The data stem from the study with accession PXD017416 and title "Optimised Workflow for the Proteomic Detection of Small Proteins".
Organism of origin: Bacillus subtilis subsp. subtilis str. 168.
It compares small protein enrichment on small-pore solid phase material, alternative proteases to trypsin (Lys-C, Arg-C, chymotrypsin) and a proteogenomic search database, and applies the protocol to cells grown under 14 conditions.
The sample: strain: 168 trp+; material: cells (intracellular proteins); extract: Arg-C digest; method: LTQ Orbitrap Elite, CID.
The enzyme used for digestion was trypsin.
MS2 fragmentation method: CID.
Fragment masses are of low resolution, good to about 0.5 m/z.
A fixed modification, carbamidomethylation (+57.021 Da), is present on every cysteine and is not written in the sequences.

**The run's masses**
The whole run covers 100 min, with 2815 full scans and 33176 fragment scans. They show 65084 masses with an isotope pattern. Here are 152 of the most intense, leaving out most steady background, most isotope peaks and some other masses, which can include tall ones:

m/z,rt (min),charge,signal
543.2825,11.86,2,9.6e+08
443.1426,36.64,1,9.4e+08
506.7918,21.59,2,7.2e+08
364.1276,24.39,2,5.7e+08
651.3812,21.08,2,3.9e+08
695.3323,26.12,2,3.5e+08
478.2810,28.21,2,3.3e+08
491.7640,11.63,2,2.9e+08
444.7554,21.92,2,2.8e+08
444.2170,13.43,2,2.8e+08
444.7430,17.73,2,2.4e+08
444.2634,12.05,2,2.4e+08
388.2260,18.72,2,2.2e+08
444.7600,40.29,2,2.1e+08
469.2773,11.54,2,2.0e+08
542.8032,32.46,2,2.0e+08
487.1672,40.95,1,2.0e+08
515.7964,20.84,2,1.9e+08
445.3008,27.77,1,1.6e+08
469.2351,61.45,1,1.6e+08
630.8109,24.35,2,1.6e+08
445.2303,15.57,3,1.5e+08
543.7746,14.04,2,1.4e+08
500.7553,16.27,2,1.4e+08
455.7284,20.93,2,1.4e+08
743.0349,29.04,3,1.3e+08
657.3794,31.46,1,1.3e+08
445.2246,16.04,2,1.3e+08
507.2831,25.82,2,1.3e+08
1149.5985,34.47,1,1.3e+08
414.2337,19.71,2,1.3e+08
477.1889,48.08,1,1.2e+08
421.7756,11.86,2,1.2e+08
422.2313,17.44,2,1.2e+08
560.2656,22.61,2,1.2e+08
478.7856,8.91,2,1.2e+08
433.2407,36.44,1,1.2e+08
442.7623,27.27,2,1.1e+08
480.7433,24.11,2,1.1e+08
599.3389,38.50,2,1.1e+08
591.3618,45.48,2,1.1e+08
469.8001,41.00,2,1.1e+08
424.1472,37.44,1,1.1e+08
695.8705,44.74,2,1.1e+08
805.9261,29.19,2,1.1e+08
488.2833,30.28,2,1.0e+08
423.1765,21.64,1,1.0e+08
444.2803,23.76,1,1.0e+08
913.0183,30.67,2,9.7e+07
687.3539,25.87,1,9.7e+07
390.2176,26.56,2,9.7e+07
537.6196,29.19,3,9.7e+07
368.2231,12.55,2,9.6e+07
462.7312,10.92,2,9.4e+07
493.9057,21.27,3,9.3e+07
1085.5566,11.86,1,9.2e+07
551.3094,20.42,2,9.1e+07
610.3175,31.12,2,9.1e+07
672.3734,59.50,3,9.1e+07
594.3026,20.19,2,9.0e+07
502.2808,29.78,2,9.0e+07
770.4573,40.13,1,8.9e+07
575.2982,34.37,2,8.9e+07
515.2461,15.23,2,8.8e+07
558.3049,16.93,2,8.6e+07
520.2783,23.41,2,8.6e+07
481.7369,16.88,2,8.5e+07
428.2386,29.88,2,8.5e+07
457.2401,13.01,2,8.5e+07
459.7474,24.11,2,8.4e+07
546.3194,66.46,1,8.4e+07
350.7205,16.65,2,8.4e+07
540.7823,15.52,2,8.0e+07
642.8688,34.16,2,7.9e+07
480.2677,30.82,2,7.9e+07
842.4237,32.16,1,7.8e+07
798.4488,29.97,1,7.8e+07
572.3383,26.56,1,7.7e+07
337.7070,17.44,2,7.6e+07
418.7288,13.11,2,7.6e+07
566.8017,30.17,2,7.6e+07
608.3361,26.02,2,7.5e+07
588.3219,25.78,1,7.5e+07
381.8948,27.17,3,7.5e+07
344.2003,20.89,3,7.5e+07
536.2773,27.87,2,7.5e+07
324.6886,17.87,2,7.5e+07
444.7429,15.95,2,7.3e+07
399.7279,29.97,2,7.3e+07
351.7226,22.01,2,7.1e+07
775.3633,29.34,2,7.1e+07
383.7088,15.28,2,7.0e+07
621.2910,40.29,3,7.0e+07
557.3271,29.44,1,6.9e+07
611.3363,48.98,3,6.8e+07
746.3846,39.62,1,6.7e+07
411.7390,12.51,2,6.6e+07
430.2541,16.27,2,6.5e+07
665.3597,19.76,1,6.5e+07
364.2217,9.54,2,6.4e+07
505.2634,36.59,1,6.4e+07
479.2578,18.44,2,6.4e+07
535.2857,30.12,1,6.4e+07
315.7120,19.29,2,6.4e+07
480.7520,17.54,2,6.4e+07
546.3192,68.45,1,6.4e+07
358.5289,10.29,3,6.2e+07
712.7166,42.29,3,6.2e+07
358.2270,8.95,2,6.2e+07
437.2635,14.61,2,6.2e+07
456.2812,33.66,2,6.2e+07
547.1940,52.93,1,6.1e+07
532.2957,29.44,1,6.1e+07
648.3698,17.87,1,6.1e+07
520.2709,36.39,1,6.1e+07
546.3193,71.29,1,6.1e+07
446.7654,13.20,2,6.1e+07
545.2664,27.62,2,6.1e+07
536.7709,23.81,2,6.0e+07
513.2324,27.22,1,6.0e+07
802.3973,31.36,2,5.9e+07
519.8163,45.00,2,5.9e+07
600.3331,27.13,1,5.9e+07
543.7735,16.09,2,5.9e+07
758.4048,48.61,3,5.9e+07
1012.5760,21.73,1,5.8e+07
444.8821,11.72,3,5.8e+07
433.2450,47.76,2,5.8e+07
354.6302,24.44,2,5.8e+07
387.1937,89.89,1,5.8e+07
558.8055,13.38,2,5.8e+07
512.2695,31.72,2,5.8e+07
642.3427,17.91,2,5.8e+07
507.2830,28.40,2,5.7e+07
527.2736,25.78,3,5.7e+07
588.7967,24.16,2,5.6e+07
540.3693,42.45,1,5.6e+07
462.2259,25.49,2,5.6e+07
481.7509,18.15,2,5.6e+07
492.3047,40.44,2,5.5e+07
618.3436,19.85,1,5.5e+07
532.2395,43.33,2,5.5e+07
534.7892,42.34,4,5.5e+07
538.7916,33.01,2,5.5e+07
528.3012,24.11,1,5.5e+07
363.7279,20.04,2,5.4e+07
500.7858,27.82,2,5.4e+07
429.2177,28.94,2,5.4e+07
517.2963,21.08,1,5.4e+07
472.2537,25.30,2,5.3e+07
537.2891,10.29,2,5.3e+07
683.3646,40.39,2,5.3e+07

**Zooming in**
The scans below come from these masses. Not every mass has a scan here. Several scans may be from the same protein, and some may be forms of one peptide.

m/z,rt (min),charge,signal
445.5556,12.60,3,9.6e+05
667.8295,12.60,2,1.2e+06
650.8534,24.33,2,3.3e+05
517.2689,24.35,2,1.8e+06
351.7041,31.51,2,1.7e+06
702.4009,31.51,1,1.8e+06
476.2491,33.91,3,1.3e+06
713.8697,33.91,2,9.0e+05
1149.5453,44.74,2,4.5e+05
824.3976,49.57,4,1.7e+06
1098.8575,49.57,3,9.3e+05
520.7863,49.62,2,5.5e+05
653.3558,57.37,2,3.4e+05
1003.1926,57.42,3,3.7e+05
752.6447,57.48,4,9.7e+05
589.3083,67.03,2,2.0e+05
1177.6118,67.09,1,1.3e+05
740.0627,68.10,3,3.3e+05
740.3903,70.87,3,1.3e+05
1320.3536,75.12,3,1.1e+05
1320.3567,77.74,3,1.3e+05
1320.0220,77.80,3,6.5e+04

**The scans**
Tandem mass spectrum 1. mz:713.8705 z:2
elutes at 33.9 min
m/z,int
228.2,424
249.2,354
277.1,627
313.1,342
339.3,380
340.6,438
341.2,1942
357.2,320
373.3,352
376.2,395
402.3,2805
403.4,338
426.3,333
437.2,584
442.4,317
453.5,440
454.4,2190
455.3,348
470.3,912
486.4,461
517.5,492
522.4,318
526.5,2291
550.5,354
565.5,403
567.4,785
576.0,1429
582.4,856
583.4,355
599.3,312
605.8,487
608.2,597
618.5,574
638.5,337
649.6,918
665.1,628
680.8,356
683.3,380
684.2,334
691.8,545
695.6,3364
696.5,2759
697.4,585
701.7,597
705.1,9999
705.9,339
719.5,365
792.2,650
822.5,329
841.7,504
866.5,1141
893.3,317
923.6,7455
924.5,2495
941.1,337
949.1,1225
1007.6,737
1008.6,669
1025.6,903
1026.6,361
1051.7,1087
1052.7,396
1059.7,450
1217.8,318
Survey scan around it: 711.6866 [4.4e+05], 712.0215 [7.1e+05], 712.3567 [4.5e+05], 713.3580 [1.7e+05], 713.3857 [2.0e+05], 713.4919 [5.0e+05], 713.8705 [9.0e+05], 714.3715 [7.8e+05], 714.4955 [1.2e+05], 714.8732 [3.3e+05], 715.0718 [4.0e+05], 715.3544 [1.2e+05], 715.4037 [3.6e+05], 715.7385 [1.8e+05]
Explained peaks: 402.3: y_4; 618.5: y_6; 719.5: y_7; 866.5: y_8; 923.6: y_9; 1051.7: y_10; 526.5: y_10++; 576.0: y_11++; 649.6: y_12++; 277.1: b_2; 376.2: b_3; 1025.6: b_9; 486.4: b_4-H2O; 1007.6: b_9-H2O; 249.2: a_2; 705.1: prec-H2O++; 403.4: y_4 isotope; 924.5: y_9 isotope; 1026.6: b_9 isotope; 1052.7: y_10 isotope
Top candidate: EFVKGFTTDIGGR
Confidence: near certain, 99%

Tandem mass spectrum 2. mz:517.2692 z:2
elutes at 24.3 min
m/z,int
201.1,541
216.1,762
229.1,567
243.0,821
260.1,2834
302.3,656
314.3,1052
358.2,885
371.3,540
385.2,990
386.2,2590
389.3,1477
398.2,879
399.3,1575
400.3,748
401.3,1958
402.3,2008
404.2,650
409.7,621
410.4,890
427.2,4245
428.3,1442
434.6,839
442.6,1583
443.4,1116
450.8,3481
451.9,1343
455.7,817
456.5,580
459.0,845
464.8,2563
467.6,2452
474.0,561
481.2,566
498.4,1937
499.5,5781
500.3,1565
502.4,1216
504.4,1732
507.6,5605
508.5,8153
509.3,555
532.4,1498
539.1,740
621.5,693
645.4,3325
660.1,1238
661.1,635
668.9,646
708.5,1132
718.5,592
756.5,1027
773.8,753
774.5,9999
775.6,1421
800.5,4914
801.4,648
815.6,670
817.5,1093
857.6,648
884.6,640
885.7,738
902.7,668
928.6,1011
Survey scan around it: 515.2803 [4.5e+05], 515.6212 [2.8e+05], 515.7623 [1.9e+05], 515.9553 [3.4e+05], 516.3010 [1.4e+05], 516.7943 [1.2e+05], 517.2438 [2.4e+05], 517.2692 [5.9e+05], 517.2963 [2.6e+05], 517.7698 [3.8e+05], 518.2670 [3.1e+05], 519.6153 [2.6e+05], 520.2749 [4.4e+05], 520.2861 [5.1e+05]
Explained peaks: 404.2: y_5; 532.4: y_6; 645.4: y_7; 774.5: y_8; 902.7: y_9; 260.1: b_2; 389.3: b_3; 502.4: b_4; 800.5: b_7; 857.6: b_8; 928.6: b_9; 464.8: b_9++; 216.1: y_3-H2O; 386.2: y_5-H2O; 756.5: y_8-H2O; 884.6: y_9-H2O; 243.0: b_2-NH3; 371.3: b_3-H2O; 508.5: prec-H2O++; 775.6: y_8 isotope; 801.4: b_7 isotope
Top candidate: MQELKGIGAS
Confidence: near certain, 99%

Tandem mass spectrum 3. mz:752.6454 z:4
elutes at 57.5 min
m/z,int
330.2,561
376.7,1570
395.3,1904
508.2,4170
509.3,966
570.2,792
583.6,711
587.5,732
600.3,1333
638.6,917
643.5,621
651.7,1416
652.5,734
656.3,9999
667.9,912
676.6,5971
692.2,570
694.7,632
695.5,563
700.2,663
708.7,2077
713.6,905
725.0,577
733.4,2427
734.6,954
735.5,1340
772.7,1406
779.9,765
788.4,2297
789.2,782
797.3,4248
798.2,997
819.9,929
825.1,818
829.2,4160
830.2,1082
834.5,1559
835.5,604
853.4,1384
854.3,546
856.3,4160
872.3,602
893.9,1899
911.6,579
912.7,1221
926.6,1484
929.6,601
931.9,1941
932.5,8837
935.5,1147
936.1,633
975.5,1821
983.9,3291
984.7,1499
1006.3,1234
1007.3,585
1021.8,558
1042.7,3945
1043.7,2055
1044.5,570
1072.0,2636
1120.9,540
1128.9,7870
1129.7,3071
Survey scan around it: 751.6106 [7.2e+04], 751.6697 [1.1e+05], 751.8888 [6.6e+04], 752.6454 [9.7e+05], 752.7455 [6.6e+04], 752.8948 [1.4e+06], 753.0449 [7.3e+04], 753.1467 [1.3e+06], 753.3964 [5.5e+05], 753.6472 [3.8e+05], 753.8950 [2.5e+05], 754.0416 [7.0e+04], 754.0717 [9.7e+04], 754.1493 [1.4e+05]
Explained peaks: 395.3: y_3; 508.2: y_4; 676.6: y_11++; 797.3: y_13++; 853.4: y_14++; 935.5: y_15++; 983.9: y_16++; 656.3: y_16+++; 856.3: y_22+++; 893.9: y_23+++; 330.2: b_3; 929.6: b_9; 1042.7: b_10; 708.7: b_13++; 772.7: b_14++; 829.2: b_15++; 1006.3: b_18++; 1072.0: b_19++; 1128.9: b_20++; 834.5: b_22+++; 735.5: y_6-NH3; 911.6: b_9-H2O; 509.3: y_4 isotope; 1043.7: b_10 isotope
Top candidate: TLDIGGDKELPYLQLPKEMNPFLGYR
Confidence: near certain, 99%

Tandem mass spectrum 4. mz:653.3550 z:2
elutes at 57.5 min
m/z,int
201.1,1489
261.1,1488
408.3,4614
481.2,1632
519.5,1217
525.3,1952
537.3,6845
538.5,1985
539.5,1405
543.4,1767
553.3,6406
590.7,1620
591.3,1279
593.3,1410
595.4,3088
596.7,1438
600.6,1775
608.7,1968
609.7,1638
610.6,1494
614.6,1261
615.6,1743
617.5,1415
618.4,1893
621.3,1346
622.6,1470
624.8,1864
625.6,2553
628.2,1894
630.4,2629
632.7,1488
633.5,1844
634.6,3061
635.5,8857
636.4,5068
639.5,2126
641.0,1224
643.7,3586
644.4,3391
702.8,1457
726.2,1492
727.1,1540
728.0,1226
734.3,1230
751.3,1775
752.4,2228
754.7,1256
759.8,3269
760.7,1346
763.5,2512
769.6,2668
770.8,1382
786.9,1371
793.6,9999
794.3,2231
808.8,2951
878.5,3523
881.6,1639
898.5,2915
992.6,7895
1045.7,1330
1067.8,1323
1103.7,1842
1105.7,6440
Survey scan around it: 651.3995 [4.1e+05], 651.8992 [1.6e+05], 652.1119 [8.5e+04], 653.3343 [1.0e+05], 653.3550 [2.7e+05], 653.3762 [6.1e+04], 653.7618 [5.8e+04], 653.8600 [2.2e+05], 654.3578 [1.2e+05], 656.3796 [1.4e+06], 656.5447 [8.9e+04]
Explained peaks: 261.1: y_2; 408.3: y_3; 537.3: y_4; 763.5: y_6; 878.5: y_7; 992.6: y_8; 1105.7: y_9; 553.3: y_9++; 201.1: b_2; 543.4: b_5; 769.6: b_7; 898.5: b_8; 1045.7: b_9; 525.3: b_5-H2O; 639.5: b_6-NH3; 752.4: b_7-NH3; 881.6: b_8-NH3; 644.4: prec-H2O++; 538.5: y_4 isotope; 770.8: b_7 isotope
Top candidate: SLLNDILEFNK
Confidence: near certain, 99%

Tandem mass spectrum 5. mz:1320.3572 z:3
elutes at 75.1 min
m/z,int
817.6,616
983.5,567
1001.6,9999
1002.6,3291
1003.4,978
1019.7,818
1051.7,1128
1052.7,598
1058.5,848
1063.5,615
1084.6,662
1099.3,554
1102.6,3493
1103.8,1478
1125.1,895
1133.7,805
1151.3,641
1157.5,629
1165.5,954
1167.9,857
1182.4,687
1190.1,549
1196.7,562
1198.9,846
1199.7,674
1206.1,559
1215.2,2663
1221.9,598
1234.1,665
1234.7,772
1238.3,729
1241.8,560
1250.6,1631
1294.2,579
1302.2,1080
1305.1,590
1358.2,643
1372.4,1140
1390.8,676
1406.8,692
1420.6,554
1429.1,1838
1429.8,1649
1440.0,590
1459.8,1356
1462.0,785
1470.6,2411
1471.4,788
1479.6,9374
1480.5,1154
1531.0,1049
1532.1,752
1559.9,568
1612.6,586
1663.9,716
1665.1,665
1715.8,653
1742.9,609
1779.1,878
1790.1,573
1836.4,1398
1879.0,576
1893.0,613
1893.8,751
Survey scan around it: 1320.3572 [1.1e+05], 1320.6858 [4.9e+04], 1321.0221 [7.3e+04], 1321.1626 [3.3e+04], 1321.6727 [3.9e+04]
Explained peaks: 817.6: y_7; 1001.6: y_9; 1102.6: y_10; 1459.8: y_13; 1531.0: y_14; 1742.9: y_16; 1019.7: b_10; 1165.5: b_22++; 1215.2: b_23++; 1250.6: b_24++; 1479.6: b_28++; 1836.4: b_35++; 983.5: y_9-H2O; 1084.6: y_10-H2O; 1241.8: b_24-H2O++; 1002.6: y_9 isotope; 1532.1: y_14 isotope
Top candidate: VTGHLLGVEIPN[Deamidated]PSMISEEVIIVAEDLTPSDTAQLNR
Confidence: toss-up, 50%
Close rivals: VTGHLLGVEIPNPSMISEEVIIVAEDLTPSDTAQLNR at M+1, long shot, 20%
Deamidation and a 13C precursor both add about 1 Da.

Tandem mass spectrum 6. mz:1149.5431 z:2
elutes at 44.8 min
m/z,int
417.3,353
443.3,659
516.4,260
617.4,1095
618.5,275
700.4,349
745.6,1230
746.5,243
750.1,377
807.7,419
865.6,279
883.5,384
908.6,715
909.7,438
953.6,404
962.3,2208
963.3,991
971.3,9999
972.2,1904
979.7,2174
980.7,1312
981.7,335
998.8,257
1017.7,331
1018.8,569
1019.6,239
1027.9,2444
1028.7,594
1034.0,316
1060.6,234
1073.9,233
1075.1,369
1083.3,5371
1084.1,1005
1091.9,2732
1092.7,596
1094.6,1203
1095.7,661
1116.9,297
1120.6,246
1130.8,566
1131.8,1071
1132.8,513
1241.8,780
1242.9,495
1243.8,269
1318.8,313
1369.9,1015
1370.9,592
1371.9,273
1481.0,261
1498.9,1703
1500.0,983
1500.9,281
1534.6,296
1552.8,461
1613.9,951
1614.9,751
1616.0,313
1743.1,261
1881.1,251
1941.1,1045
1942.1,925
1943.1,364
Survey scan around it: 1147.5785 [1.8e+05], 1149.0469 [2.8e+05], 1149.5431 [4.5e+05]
Explained peaks: 417.3: y_3; 516.4: y_4; 617.4: y_5; 745.6: y_6; 908.6: y_7; 979.7: y_8; 1094.6: y_9; 1241.8: y_10; 1369.9: y_11; 1498.9: y_12; 750.1: y_12++; 1613.9: y_13; 807.7: y_13++; 1941.1: y_16; 971.3: y_16++; 1027.9: y_17++; 1091.9: y_18++; 1318.8: b_11; 1552.8: b_13; 1881.1: b_16; 1481.0: y_12-H2O; 962.3: y_16-H2O++; 618.5: y_5 isotope; 746.5: y_6 isotope; 909.7: y_7 isotope; 980.7: y_8 isotope; 1095.7: y_9 isotope; 1242.9: y_10 isotope; 1370.9: y_11 isotope; 1500.0: y_12 isotope; 1614.9: y_13 isotope; 1942.1: y_16 isotope
Top candidate: DQLPTEDEQFDAYKTVLER at M+1
Confidence: very likely, 90%

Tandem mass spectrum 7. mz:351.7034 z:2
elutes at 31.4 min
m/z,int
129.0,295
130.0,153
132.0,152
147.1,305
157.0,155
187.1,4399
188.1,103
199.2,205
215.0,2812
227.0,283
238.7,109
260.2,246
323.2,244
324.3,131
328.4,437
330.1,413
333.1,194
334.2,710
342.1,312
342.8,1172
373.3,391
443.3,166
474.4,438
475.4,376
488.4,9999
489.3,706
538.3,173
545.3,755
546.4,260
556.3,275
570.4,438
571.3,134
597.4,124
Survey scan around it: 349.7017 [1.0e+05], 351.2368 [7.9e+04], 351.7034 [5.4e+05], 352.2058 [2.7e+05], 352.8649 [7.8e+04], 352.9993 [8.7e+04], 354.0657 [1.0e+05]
Explained peaks: 147.1: y_2; 260.2: y_3; 488.4: y_5; 215.0: b_2; 328.4: b_3; 443.3: b_4; 556.3: b_5; 129.0: y_2-H2O; 187.1: a_2; 342.8: prec-H2O++; 489.3: y_5 isotope
Top candidate: TIIDIAG
Confidence: very likely, 95%

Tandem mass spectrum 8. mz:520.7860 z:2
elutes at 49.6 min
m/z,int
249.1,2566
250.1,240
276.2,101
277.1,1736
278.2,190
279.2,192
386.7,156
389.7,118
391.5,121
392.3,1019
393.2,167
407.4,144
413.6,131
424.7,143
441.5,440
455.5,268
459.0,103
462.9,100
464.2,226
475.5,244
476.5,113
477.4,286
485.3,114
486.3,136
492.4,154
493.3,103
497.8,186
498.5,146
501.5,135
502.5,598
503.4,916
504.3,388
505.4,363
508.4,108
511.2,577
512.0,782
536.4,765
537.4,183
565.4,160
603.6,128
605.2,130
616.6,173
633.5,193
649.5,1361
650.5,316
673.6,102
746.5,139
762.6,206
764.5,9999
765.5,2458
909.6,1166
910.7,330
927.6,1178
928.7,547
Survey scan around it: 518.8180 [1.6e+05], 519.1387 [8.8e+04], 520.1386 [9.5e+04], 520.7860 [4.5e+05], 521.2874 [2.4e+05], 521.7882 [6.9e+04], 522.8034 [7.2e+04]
Explained peaks: 536.4: y_4; 649.5: y_5; 764.5: y_6; 927.6: y_7; 277.1: b_2; 392.3: b_3; 505.4: b_4; 762.6: b_6; 909.6: b_7; 249.1: a_2; 477.4: a_4; 512.0: prec-H2O++; 393.2: b_3 isotope; 537.4: y_4 isotope; 650.5: y_5 isotope; 765.5: y_6 isotope; 910.7: b_7 isotope; 928.7: y_7 isotope
Top candidate: IYDIKEFL
Confidence: near certain, 99%

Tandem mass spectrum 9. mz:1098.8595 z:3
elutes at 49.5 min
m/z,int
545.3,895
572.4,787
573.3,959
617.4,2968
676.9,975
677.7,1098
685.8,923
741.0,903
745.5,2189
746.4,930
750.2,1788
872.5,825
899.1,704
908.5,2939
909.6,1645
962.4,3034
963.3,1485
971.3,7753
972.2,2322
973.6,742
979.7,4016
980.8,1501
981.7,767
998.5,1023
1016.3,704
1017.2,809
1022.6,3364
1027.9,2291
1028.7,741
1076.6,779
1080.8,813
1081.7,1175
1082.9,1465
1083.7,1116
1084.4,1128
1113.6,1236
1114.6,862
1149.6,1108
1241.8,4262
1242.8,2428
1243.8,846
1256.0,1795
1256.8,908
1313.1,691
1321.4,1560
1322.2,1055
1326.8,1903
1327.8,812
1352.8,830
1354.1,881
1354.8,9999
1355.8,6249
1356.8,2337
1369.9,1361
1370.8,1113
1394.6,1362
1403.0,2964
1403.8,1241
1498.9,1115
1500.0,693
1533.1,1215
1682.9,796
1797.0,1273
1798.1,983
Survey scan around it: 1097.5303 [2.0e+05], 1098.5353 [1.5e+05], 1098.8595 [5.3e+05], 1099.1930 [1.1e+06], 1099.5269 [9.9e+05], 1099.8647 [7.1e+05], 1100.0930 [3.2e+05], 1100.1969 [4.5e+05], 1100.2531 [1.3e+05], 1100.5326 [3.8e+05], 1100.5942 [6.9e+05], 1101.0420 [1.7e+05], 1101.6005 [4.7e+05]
Explained peaks: 617.4: y_5; 745.5: y_6; 908.5: y_7; 979.7: y_8; 1241.8: y_10; 1369.9: y_11; 1498.9: y_12; 750.2: y_12++; 971.3: y_16++; 1256.0: y_21++; 1321.4: y_22++; 1403.0: y_23++; 973.6: y_24+++; 1533.1: y_25++; 1022.6: y_25+++; 998.5: b_8; 1113.6: b_9; 1354.8: b_11; 1797.0: b_15; 899.1: b_15++; 1076.6: y_9-H2O; 1352.8: y_11-NH3; 1313.1: y_22-NH3++; 1326.8: a_11; 685.8: y_17+++ or y_11++; 1027.9: y_17++ or b_17++; 746.4: y_6 isotope; 909.6: y_7 isotope; 980.8: y_8 isotope; 1114.6: b_9 isotope; 1242.8: y_10 isotope; 1355.8: b_11 isotope; 1370.8: y_11 isotope; 1500.0: y_12 isotope; 1798.1: b_15 isotope
Top candidate: TEFLYMGRDQLPTEDEQFDAYKTVLER
Confidence: near certain, 99%

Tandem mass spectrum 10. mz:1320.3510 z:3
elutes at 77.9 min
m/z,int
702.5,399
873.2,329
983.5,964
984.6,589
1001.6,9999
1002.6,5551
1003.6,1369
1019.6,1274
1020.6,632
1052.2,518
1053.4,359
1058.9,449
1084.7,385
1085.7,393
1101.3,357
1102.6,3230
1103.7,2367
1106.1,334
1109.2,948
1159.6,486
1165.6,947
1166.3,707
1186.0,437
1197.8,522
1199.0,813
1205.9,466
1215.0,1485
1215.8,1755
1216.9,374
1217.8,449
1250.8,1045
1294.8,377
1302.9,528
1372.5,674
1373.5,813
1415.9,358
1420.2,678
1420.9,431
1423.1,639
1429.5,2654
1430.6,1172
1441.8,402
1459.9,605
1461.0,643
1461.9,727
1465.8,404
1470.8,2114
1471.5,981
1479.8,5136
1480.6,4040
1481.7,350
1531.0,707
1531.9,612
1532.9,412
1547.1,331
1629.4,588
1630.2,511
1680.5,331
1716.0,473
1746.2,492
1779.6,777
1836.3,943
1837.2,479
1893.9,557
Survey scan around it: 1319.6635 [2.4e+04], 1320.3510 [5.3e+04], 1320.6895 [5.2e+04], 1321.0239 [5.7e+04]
Explained peaks: 702.5: y_6; 1001.6: y_9; 1102.6: y_10; 1459.9: y_13; 1470.8: y_27++; 1019.6: b_10; 1415.9: b_14; 1109.2: b_21++; 1165.6: b_22++; 1215.0: b_23++; 1250.8: b_24++; 1429.5: b_27++; 1479.8: b_28++; 1629.4: b_31++; 1779.6: b_34++; 1836.3: b_35++; 1084.7: y_10-H2O; 1085.7: y_10-NH3; 1197.8: y_11-H2O; 1441.8: y_13-H2O; 1002.6: y_9 isotope; 1020.6: b_10 isotope; 1103.7: y_10 isotope; 1461.0: y_13 isotope
Top candidate: VTGHLLGVEIPN[Deamidated]PSMISEEVIIVAEDLTPSDTAQLNR
Confidence: likely, 70%

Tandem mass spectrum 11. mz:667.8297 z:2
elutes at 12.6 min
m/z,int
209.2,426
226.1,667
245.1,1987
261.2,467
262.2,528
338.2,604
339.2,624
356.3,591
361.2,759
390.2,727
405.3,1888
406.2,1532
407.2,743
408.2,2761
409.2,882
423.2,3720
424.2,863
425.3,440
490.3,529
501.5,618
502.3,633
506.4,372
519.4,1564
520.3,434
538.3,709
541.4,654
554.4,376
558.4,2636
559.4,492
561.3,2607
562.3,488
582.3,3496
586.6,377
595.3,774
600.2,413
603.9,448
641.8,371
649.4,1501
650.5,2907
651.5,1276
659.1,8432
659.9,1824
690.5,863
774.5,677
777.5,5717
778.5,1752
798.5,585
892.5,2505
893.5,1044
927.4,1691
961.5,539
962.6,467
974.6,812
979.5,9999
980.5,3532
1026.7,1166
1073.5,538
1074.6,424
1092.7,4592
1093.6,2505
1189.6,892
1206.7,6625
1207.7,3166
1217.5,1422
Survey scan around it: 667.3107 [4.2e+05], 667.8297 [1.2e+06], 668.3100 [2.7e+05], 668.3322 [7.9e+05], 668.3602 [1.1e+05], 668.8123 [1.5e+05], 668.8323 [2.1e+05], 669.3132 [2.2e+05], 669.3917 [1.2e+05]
Explained peaks: 262.2: y_2; 361.2: y_3; 490.3: y_4; 561.3: y_5; 690.5: y_6; 777.5: y_7; 892.5: y_8; 979.5: y_9; 1092.7: y_10; 1206.7: y_11; 603.9: y_11++; 356.3: b_3; 558.4: b_5; 774.5: b_7; 423.2: b_8++; 974.6: b_9; 1073.5: b_10; 961.5: y_9-H2O; 1189.6: y_11-NH3; 226.1: b_2-NH3; 338.2: b_3-H2O; 339.2: b_3-NH3; 541.4: b_5-NH3; 659.1: prec-H2O++; 559.4: b_5 isotope; 562.3: y_5 isotope; 778.5: y_7 isotope; 893.5: y_8 isotope; 980.5: y_9 isotope; 1093.6: y_10 isotope; 1207.7: y_11 isotope
Top candidate: KNISDSEAEVSR
Confidence: near certain, 99%

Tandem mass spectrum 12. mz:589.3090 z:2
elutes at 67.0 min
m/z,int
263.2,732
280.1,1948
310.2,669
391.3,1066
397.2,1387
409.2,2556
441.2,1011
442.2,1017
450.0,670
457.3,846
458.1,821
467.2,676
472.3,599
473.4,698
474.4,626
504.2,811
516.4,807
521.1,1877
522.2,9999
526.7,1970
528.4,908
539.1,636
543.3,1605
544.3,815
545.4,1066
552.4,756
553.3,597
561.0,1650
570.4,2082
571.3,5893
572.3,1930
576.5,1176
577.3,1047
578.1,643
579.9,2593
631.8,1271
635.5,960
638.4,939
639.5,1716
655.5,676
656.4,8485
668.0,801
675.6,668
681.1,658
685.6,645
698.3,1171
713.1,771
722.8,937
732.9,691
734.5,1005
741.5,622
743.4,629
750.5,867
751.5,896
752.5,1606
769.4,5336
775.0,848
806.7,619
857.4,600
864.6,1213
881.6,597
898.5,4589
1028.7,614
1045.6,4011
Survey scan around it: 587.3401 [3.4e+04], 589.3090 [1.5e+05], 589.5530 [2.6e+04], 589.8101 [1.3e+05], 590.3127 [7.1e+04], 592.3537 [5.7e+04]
Relative to scan 4, this peptide measures about 128.09 Da lighter. Recurring here: that scan's b_5, b_7, b_8 and b_9. Shifted by that mass: that scan's y_3 to 280.1 (y_2 here), y_4 to 409.2 (y_3 here), y_6 to 635.5 (y_5 here), y_7 to 750.5 (y_6 here).
Explained peaks: 280.1: y_2; 409.2: y_3; 522.2: y_4; 635.5: y_5; 750.5: y_6; 543.3: b_5; 656.4: b_6; 769.4: b_7; 898.5: b_8; 1045.6: b_9; 263.2: y_2-NH3; 504.2: y_4-H2O; 638.4: b_6-H2O; 751.5: b_7-H2O; 752.5: b_7-NH3; 881.6: b_8-NH3; 741.5: a_7
Top candidate: SLLNDILEFN
Confidence: near certain, 99%

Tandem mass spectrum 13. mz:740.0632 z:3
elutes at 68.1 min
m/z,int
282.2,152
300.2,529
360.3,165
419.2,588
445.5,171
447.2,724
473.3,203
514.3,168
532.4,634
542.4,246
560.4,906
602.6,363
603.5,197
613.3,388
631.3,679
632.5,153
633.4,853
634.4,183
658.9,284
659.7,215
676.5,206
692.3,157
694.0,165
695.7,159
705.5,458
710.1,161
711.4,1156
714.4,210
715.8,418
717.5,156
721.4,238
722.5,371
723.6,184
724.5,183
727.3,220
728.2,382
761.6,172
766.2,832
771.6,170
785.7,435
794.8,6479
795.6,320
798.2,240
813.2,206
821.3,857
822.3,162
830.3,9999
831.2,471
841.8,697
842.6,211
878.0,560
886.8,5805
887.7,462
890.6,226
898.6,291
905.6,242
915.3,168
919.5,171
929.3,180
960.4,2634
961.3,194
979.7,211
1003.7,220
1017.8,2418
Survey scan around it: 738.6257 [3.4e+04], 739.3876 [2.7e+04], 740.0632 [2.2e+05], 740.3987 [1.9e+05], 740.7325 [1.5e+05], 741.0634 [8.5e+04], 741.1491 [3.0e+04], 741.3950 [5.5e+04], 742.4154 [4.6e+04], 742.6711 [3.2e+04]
Explained peaks: 633.4: y_6; 890.6: y_8; 1003.7: y_9; 658.9: y_12++; 766.2: y_14++; 794.8: y_15++; 830.3: y_16++; 886.8: y_17++; 960.4: y_18++; 1017.8: y_19++; 711.4: y_20+++; 300.2: b_3; 447.2: b_4; 560.4: b_5; 631.3: b_6; 542.4: b_5-H2O; 613.3: b_6-H2O; 419.2: a_4; 634.4: y_6 isotope
Top candidate: SPDFIAGTLLSLLEKGTENGR
Confidence: near certain, 99%

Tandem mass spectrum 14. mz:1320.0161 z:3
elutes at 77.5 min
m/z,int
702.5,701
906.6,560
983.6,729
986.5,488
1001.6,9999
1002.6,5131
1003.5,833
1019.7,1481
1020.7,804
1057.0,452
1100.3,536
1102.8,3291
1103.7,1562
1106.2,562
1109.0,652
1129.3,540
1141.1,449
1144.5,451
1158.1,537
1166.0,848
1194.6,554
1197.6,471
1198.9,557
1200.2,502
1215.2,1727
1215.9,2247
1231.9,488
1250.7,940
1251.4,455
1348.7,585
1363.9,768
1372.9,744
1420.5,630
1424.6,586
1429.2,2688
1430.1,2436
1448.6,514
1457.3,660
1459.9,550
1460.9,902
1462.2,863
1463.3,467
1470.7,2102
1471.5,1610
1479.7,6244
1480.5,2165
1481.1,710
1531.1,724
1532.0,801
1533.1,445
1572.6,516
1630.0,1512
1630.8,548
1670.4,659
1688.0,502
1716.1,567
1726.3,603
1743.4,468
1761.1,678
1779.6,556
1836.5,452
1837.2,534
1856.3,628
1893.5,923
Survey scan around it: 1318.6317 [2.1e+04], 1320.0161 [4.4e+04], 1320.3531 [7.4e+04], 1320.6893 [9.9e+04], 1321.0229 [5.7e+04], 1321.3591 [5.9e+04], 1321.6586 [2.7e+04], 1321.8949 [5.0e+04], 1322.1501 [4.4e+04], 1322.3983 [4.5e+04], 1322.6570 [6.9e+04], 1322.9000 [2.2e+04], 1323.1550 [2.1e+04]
Explained peaks: 702.5: y_6; 1001.6: y_9; 1102.8: y_10; 1215.9: y_11; 1459.9: y_13; 1630.0: y_15; 1856.3: y_17; 1726.3: y_32++; 906.6: b_9; 1019.7: b_10; 1109.0: b_21++; 1429.2: b_27++; 1479.7: b_28++; 983.6: y_9-H2O; 1470.7: y_27++ or b_28-H2O++; 1020.7: b_10 isotope; 1103.7: y_10 isotope; 1630.8: y_15 isotope
Top candidate: VTGHLLGVEIPNPSMISEEVIIVAEDLTPSDTAQLNR
Confidence: very likely, 90%

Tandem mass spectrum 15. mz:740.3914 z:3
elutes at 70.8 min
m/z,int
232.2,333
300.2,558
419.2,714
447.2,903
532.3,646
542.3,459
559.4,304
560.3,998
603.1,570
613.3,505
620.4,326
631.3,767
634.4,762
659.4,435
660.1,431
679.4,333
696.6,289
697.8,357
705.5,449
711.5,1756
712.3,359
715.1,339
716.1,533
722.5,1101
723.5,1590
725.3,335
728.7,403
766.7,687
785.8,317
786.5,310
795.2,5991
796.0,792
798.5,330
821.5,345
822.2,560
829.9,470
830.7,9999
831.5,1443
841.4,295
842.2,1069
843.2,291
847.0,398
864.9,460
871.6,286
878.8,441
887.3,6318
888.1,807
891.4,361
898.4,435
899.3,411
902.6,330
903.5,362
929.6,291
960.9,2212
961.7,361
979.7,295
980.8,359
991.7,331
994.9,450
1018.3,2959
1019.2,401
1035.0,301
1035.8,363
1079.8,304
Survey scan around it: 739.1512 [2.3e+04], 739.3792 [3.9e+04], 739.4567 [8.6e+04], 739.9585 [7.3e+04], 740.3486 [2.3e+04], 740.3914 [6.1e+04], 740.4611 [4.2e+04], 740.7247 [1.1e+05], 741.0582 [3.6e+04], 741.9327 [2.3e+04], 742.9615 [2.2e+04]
Relative to scan 13, the neutral mass is about 0.98 Da heavier. Shared peaks include that scan's b_5, b_6, y_12++, y_15++, y_16++, y_17++, y_19++ and y_20+++.
Explained peaks: 232.2: y_2; 634.4: y_6; 891.4: y_8; 603.1: y_11++; 659.4: y_12++; 716.1: y_13++; 795.2: y_15++; 830.7: y_16++; 887.3: y_17++; 960.9: y_18++; 1018.3: y_19++; 711.5: y_20+++; 300.2: b_3; 447.2: b_4; 560.3: b_5; 631.3: b_6; 902.6: b_9; 542.3: b_5-H2O
Top candidate: SPDFIAGTLLSLLEKGTEN[Deamidated]GR
Confidence: very likely, 95%

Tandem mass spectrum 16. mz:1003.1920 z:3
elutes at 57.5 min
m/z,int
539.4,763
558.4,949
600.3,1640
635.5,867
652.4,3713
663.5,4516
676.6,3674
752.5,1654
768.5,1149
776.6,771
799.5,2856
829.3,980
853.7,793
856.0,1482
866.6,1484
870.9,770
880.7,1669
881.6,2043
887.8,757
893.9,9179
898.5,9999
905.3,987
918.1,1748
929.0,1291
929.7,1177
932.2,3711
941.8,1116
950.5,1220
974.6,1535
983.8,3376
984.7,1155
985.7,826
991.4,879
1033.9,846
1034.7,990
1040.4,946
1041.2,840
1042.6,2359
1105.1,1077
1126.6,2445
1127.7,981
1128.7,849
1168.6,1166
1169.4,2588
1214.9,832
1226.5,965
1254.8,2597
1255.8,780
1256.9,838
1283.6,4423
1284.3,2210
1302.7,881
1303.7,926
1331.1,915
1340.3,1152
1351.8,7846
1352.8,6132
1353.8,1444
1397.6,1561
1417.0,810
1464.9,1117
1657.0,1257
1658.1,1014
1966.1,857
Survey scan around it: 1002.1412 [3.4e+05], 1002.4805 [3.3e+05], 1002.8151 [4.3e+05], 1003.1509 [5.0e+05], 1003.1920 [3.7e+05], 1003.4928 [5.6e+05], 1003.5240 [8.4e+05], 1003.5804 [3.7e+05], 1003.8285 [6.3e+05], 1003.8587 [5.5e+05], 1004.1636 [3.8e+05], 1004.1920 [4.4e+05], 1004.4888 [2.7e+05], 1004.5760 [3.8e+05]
The same neutral mass as scan 3, at another charge and at about the same time. Recurring here: that scan's b_9, b_10, b_15++, y_11++, y_14++, y_16++, y_22+++ and y_23+++.
Explained peaks: 752.5: y_6; 866.6: y_7; 1126.6: y_9; 1351.8: y_11; 676.6: y_11++; 1464.9: y_12; 853.7: y_14++; 1966.1: y_16; 983.8: y_16++; 1040.4: y_17++; 1226.5: y_20++; 1283.6: y_22++; 856.0: y_22+++; 893.9: y_23+++; 1397.6: y_24++; 932.2: y_24+++; 929.7: b_9; 1042.6: b_10; 1302.7: b_12; 1657.0: b_15; 829.3: b_15++; 941.8: b_17++; 974.6: y_16-H2O++; 539.4: b_6-H2O; 1254.8: y_21++ or y_10; 1127.7: y_9 isotope; 1352.8: y_11 isotope; 1658.1: b_15 isotope
Top candidate: TLDIGGDKELPYLQLPKEMNPFLGYR
Confidence: near certain, 99%

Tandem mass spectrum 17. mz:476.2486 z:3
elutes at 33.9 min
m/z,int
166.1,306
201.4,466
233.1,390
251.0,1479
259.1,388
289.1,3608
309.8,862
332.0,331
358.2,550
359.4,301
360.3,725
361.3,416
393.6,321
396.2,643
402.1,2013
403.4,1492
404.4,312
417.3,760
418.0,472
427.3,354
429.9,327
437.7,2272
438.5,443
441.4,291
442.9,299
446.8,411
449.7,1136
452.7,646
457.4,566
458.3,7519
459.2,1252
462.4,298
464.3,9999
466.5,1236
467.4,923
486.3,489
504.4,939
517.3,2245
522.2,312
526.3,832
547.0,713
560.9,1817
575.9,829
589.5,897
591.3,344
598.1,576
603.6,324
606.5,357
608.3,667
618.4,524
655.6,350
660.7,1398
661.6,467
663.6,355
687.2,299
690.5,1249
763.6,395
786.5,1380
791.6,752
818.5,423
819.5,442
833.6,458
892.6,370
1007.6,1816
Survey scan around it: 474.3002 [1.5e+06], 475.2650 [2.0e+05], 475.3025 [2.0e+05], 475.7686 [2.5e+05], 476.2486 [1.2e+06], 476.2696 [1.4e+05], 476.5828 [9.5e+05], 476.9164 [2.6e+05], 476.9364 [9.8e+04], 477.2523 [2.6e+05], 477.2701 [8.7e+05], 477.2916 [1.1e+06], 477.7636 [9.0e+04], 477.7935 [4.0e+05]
The same neutral mass as scan 1, in a different charge state and at about the same time. Shared peaks include that scan's y_4, y_10++ and y_11++.
Explained peaks: 289.1: y_3; 402.1: y_4; 517.3: y_5; 309.8: y_6++; 360.3: y_7++; 462.4: y_9++; 526.3: y_10++; 575.9: y_11++; 358.2: b_3-H2O; 486.3: b_4-H2O; 560.9: b_10-H2O++; 589.5: b_11-H2O++; 504.4: b_4 or b_9-H2O++
Top candidate: EFVKGFTTDIGGR
Confidence: near certain, 99%

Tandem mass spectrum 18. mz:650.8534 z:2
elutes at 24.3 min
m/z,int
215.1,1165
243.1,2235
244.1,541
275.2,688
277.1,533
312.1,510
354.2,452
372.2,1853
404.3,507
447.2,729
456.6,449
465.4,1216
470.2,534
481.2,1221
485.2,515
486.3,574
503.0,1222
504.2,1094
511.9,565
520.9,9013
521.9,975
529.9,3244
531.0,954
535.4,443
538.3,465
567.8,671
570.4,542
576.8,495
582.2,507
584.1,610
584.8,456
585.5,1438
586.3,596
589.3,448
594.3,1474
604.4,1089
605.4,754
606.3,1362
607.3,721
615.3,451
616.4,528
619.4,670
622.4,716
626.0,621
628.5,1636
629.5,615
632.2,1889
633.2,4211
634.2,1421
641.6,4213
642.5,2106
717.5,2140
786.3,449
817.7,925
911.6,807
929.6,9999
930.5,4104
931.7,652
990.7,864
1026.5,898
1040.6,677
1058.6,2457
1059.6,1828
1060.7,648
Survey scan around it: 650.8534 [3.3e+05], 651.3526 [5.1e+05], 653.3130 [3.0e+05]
Explained peaks: 275.2: y_2; 404.3: y_3; 604.4: y_5; 717.5: y_6; 929.6: y_8; 465.4: y_8++; 1058.6: y_9; 529.9: y_9++; 594.3: y_10++; 243.1: b_2; 372.2: b_3; 1026.5: b_9; 486.3: y_4-NH3; 911.6: y_8-H2O; 1040.6: y_9-H2O; 520.9: y_9-H2O++; 585.5: y_10-H2O++; 354.2: b_3-H2O; 215.1: a_2; 641.6: prec-H2O++; 930.5: y_8 isotope; 1059.6: y_9 isotope
Top candidate: LEEPDLTVEKK
Confidence: near certain, 99%

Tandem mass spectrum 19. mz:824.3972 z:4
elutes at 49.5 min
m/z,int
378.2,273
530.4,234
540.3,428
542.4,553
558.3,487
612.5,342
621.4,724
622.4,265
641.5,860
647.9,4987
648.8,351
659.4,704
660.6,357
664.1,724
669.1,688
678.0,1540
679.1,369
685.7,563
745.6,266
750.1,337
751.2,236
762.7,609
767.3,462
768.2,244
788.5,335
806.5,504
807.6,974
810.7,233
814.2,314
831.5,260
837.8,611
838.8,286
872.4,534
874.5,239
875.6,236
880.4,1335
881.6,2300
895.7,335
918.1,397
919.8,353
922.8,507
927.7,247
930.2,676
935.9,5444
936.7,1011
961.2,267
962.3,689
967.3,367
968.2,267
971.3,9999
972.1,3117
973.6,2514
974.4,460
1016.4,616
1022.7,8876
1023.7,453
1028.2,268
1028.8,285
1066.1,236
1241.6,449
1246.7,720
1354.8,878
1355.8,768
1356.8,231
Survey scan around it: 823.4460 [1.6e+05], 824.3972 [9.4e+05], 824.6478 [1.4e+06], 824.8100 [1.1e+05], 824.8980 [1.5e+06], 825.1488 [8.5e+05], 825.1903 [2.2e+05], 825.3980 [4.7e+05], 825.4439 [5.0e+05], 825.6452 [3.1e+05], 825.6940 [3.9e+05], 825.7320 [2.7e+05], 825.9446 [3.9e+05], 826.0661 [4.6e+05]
Same neutral mass as scan 9, in a different charge state and at about the same time. Shared peaks include that scan's b_11, y_6, y_16++ and y_24+++.
Explained peaks: 745.6: y_6; 807.6: y_13++; 971.3: y_16++; 647.9: y_16+++; 935.9: y_23+++; 973.6: y_24+++; 378.2: b_3; 1354.8: b_11; 678.0: b_11++; 1355.8: b_11 isotope
Top candidate: TEFLYMGRDQLPTEDEQFDAYKTVLER
Confidence: very likely, 90%

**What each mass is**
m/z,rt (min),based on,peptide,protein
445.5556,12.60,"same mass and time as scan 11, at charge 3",KNISDSEAEVSR,ptsI
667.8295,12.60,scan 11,KNISDSEAEVSR,ptsI
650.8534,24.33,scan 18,LEEPDLTVEKK,ptsI
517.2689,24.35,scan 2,MQELKGIGAS,ptsI
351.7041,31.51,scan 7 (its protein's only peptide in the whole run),TIIDIAG,sftA (rests on one peptide)
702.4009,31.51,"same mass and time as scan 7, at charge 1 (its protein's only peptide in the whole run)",TIIDIAG,sftA (rests on one peptide)
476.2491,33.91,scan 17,EFVKGFTTDIGGR,ptsI
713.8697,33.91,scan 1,EFVKGFTTDIGGR,ptsI
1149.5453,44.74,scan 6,DQLPTEDEQFDAYKTVLER at M+1,ptsI
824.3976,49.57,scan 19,TEFLYMGRDQLPTEDEQFDAYKTVLER,ptsI
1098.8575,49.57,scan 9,TEFLYMGRDQLPTEDEQFDAYKTVLER,ptsI
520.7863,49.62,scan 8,IYDIKEFL,yueD
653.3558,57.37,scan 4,SLLNDILEFNK,ytiB
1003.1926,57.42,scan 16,TLDIGGDKELPYLQLPKEMNPFLGYR,ptsI
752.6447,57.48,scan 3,TLDIGGDKELPYLQLPKEMNPFLGYR,ptsI
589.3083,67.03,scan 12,SLLNDILEFN,ytiB
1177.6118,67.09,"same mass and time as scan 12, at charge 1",SLLNDILEFN,ytiB
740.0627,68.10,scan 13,SPDFIAGTLLSLLEKGTENGR,yueD
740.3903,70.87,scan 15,SPDFIAGTLLSLLEKGTEN[Deamidated]GR,yueD
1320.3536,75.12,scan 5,VTGHLLGVEIPN[Deamidated]PSMISEEVIIVAEDLTPSDTAQLNR (uncertain),"ptsI, if the peptide is right"
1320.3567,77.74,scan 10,VTGHLLGVEIPN[Deamidated]PSMISEEVIIVAEDLTPSDTAQLNR (uncertain),"ptsI, if the peptide is right"
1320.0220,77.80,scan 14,VTGHLLGVEIPNPSMISEEVIIVAEDLTPSDTAQLNR,ptsI

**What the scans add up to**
- Scans 1, 2, 3, 6, 9, 11, 14, 16, 17, 18 and 19: 8 peptides of Phosphoenolpyruvate-protein phosphotransferase (ptsI, P08838). These scans cover residues 1-10, 21-42, 137-186, 297-323 and 333-358 of its 570 residues. Scans 5 and 10 may belong here too.
- Scans 4 and 12: 2 peptides of Putative carbonic anhydrase YtiB (ytiB, O34872). These scans cover residues 2-12 of its 187 residues.
- Scans 8, 13 and 15: 2 peptides of Benzil reductase ((S)-benzoin forming) (yueD, O32099). These scans cover residues 215-243 of its 243 residues.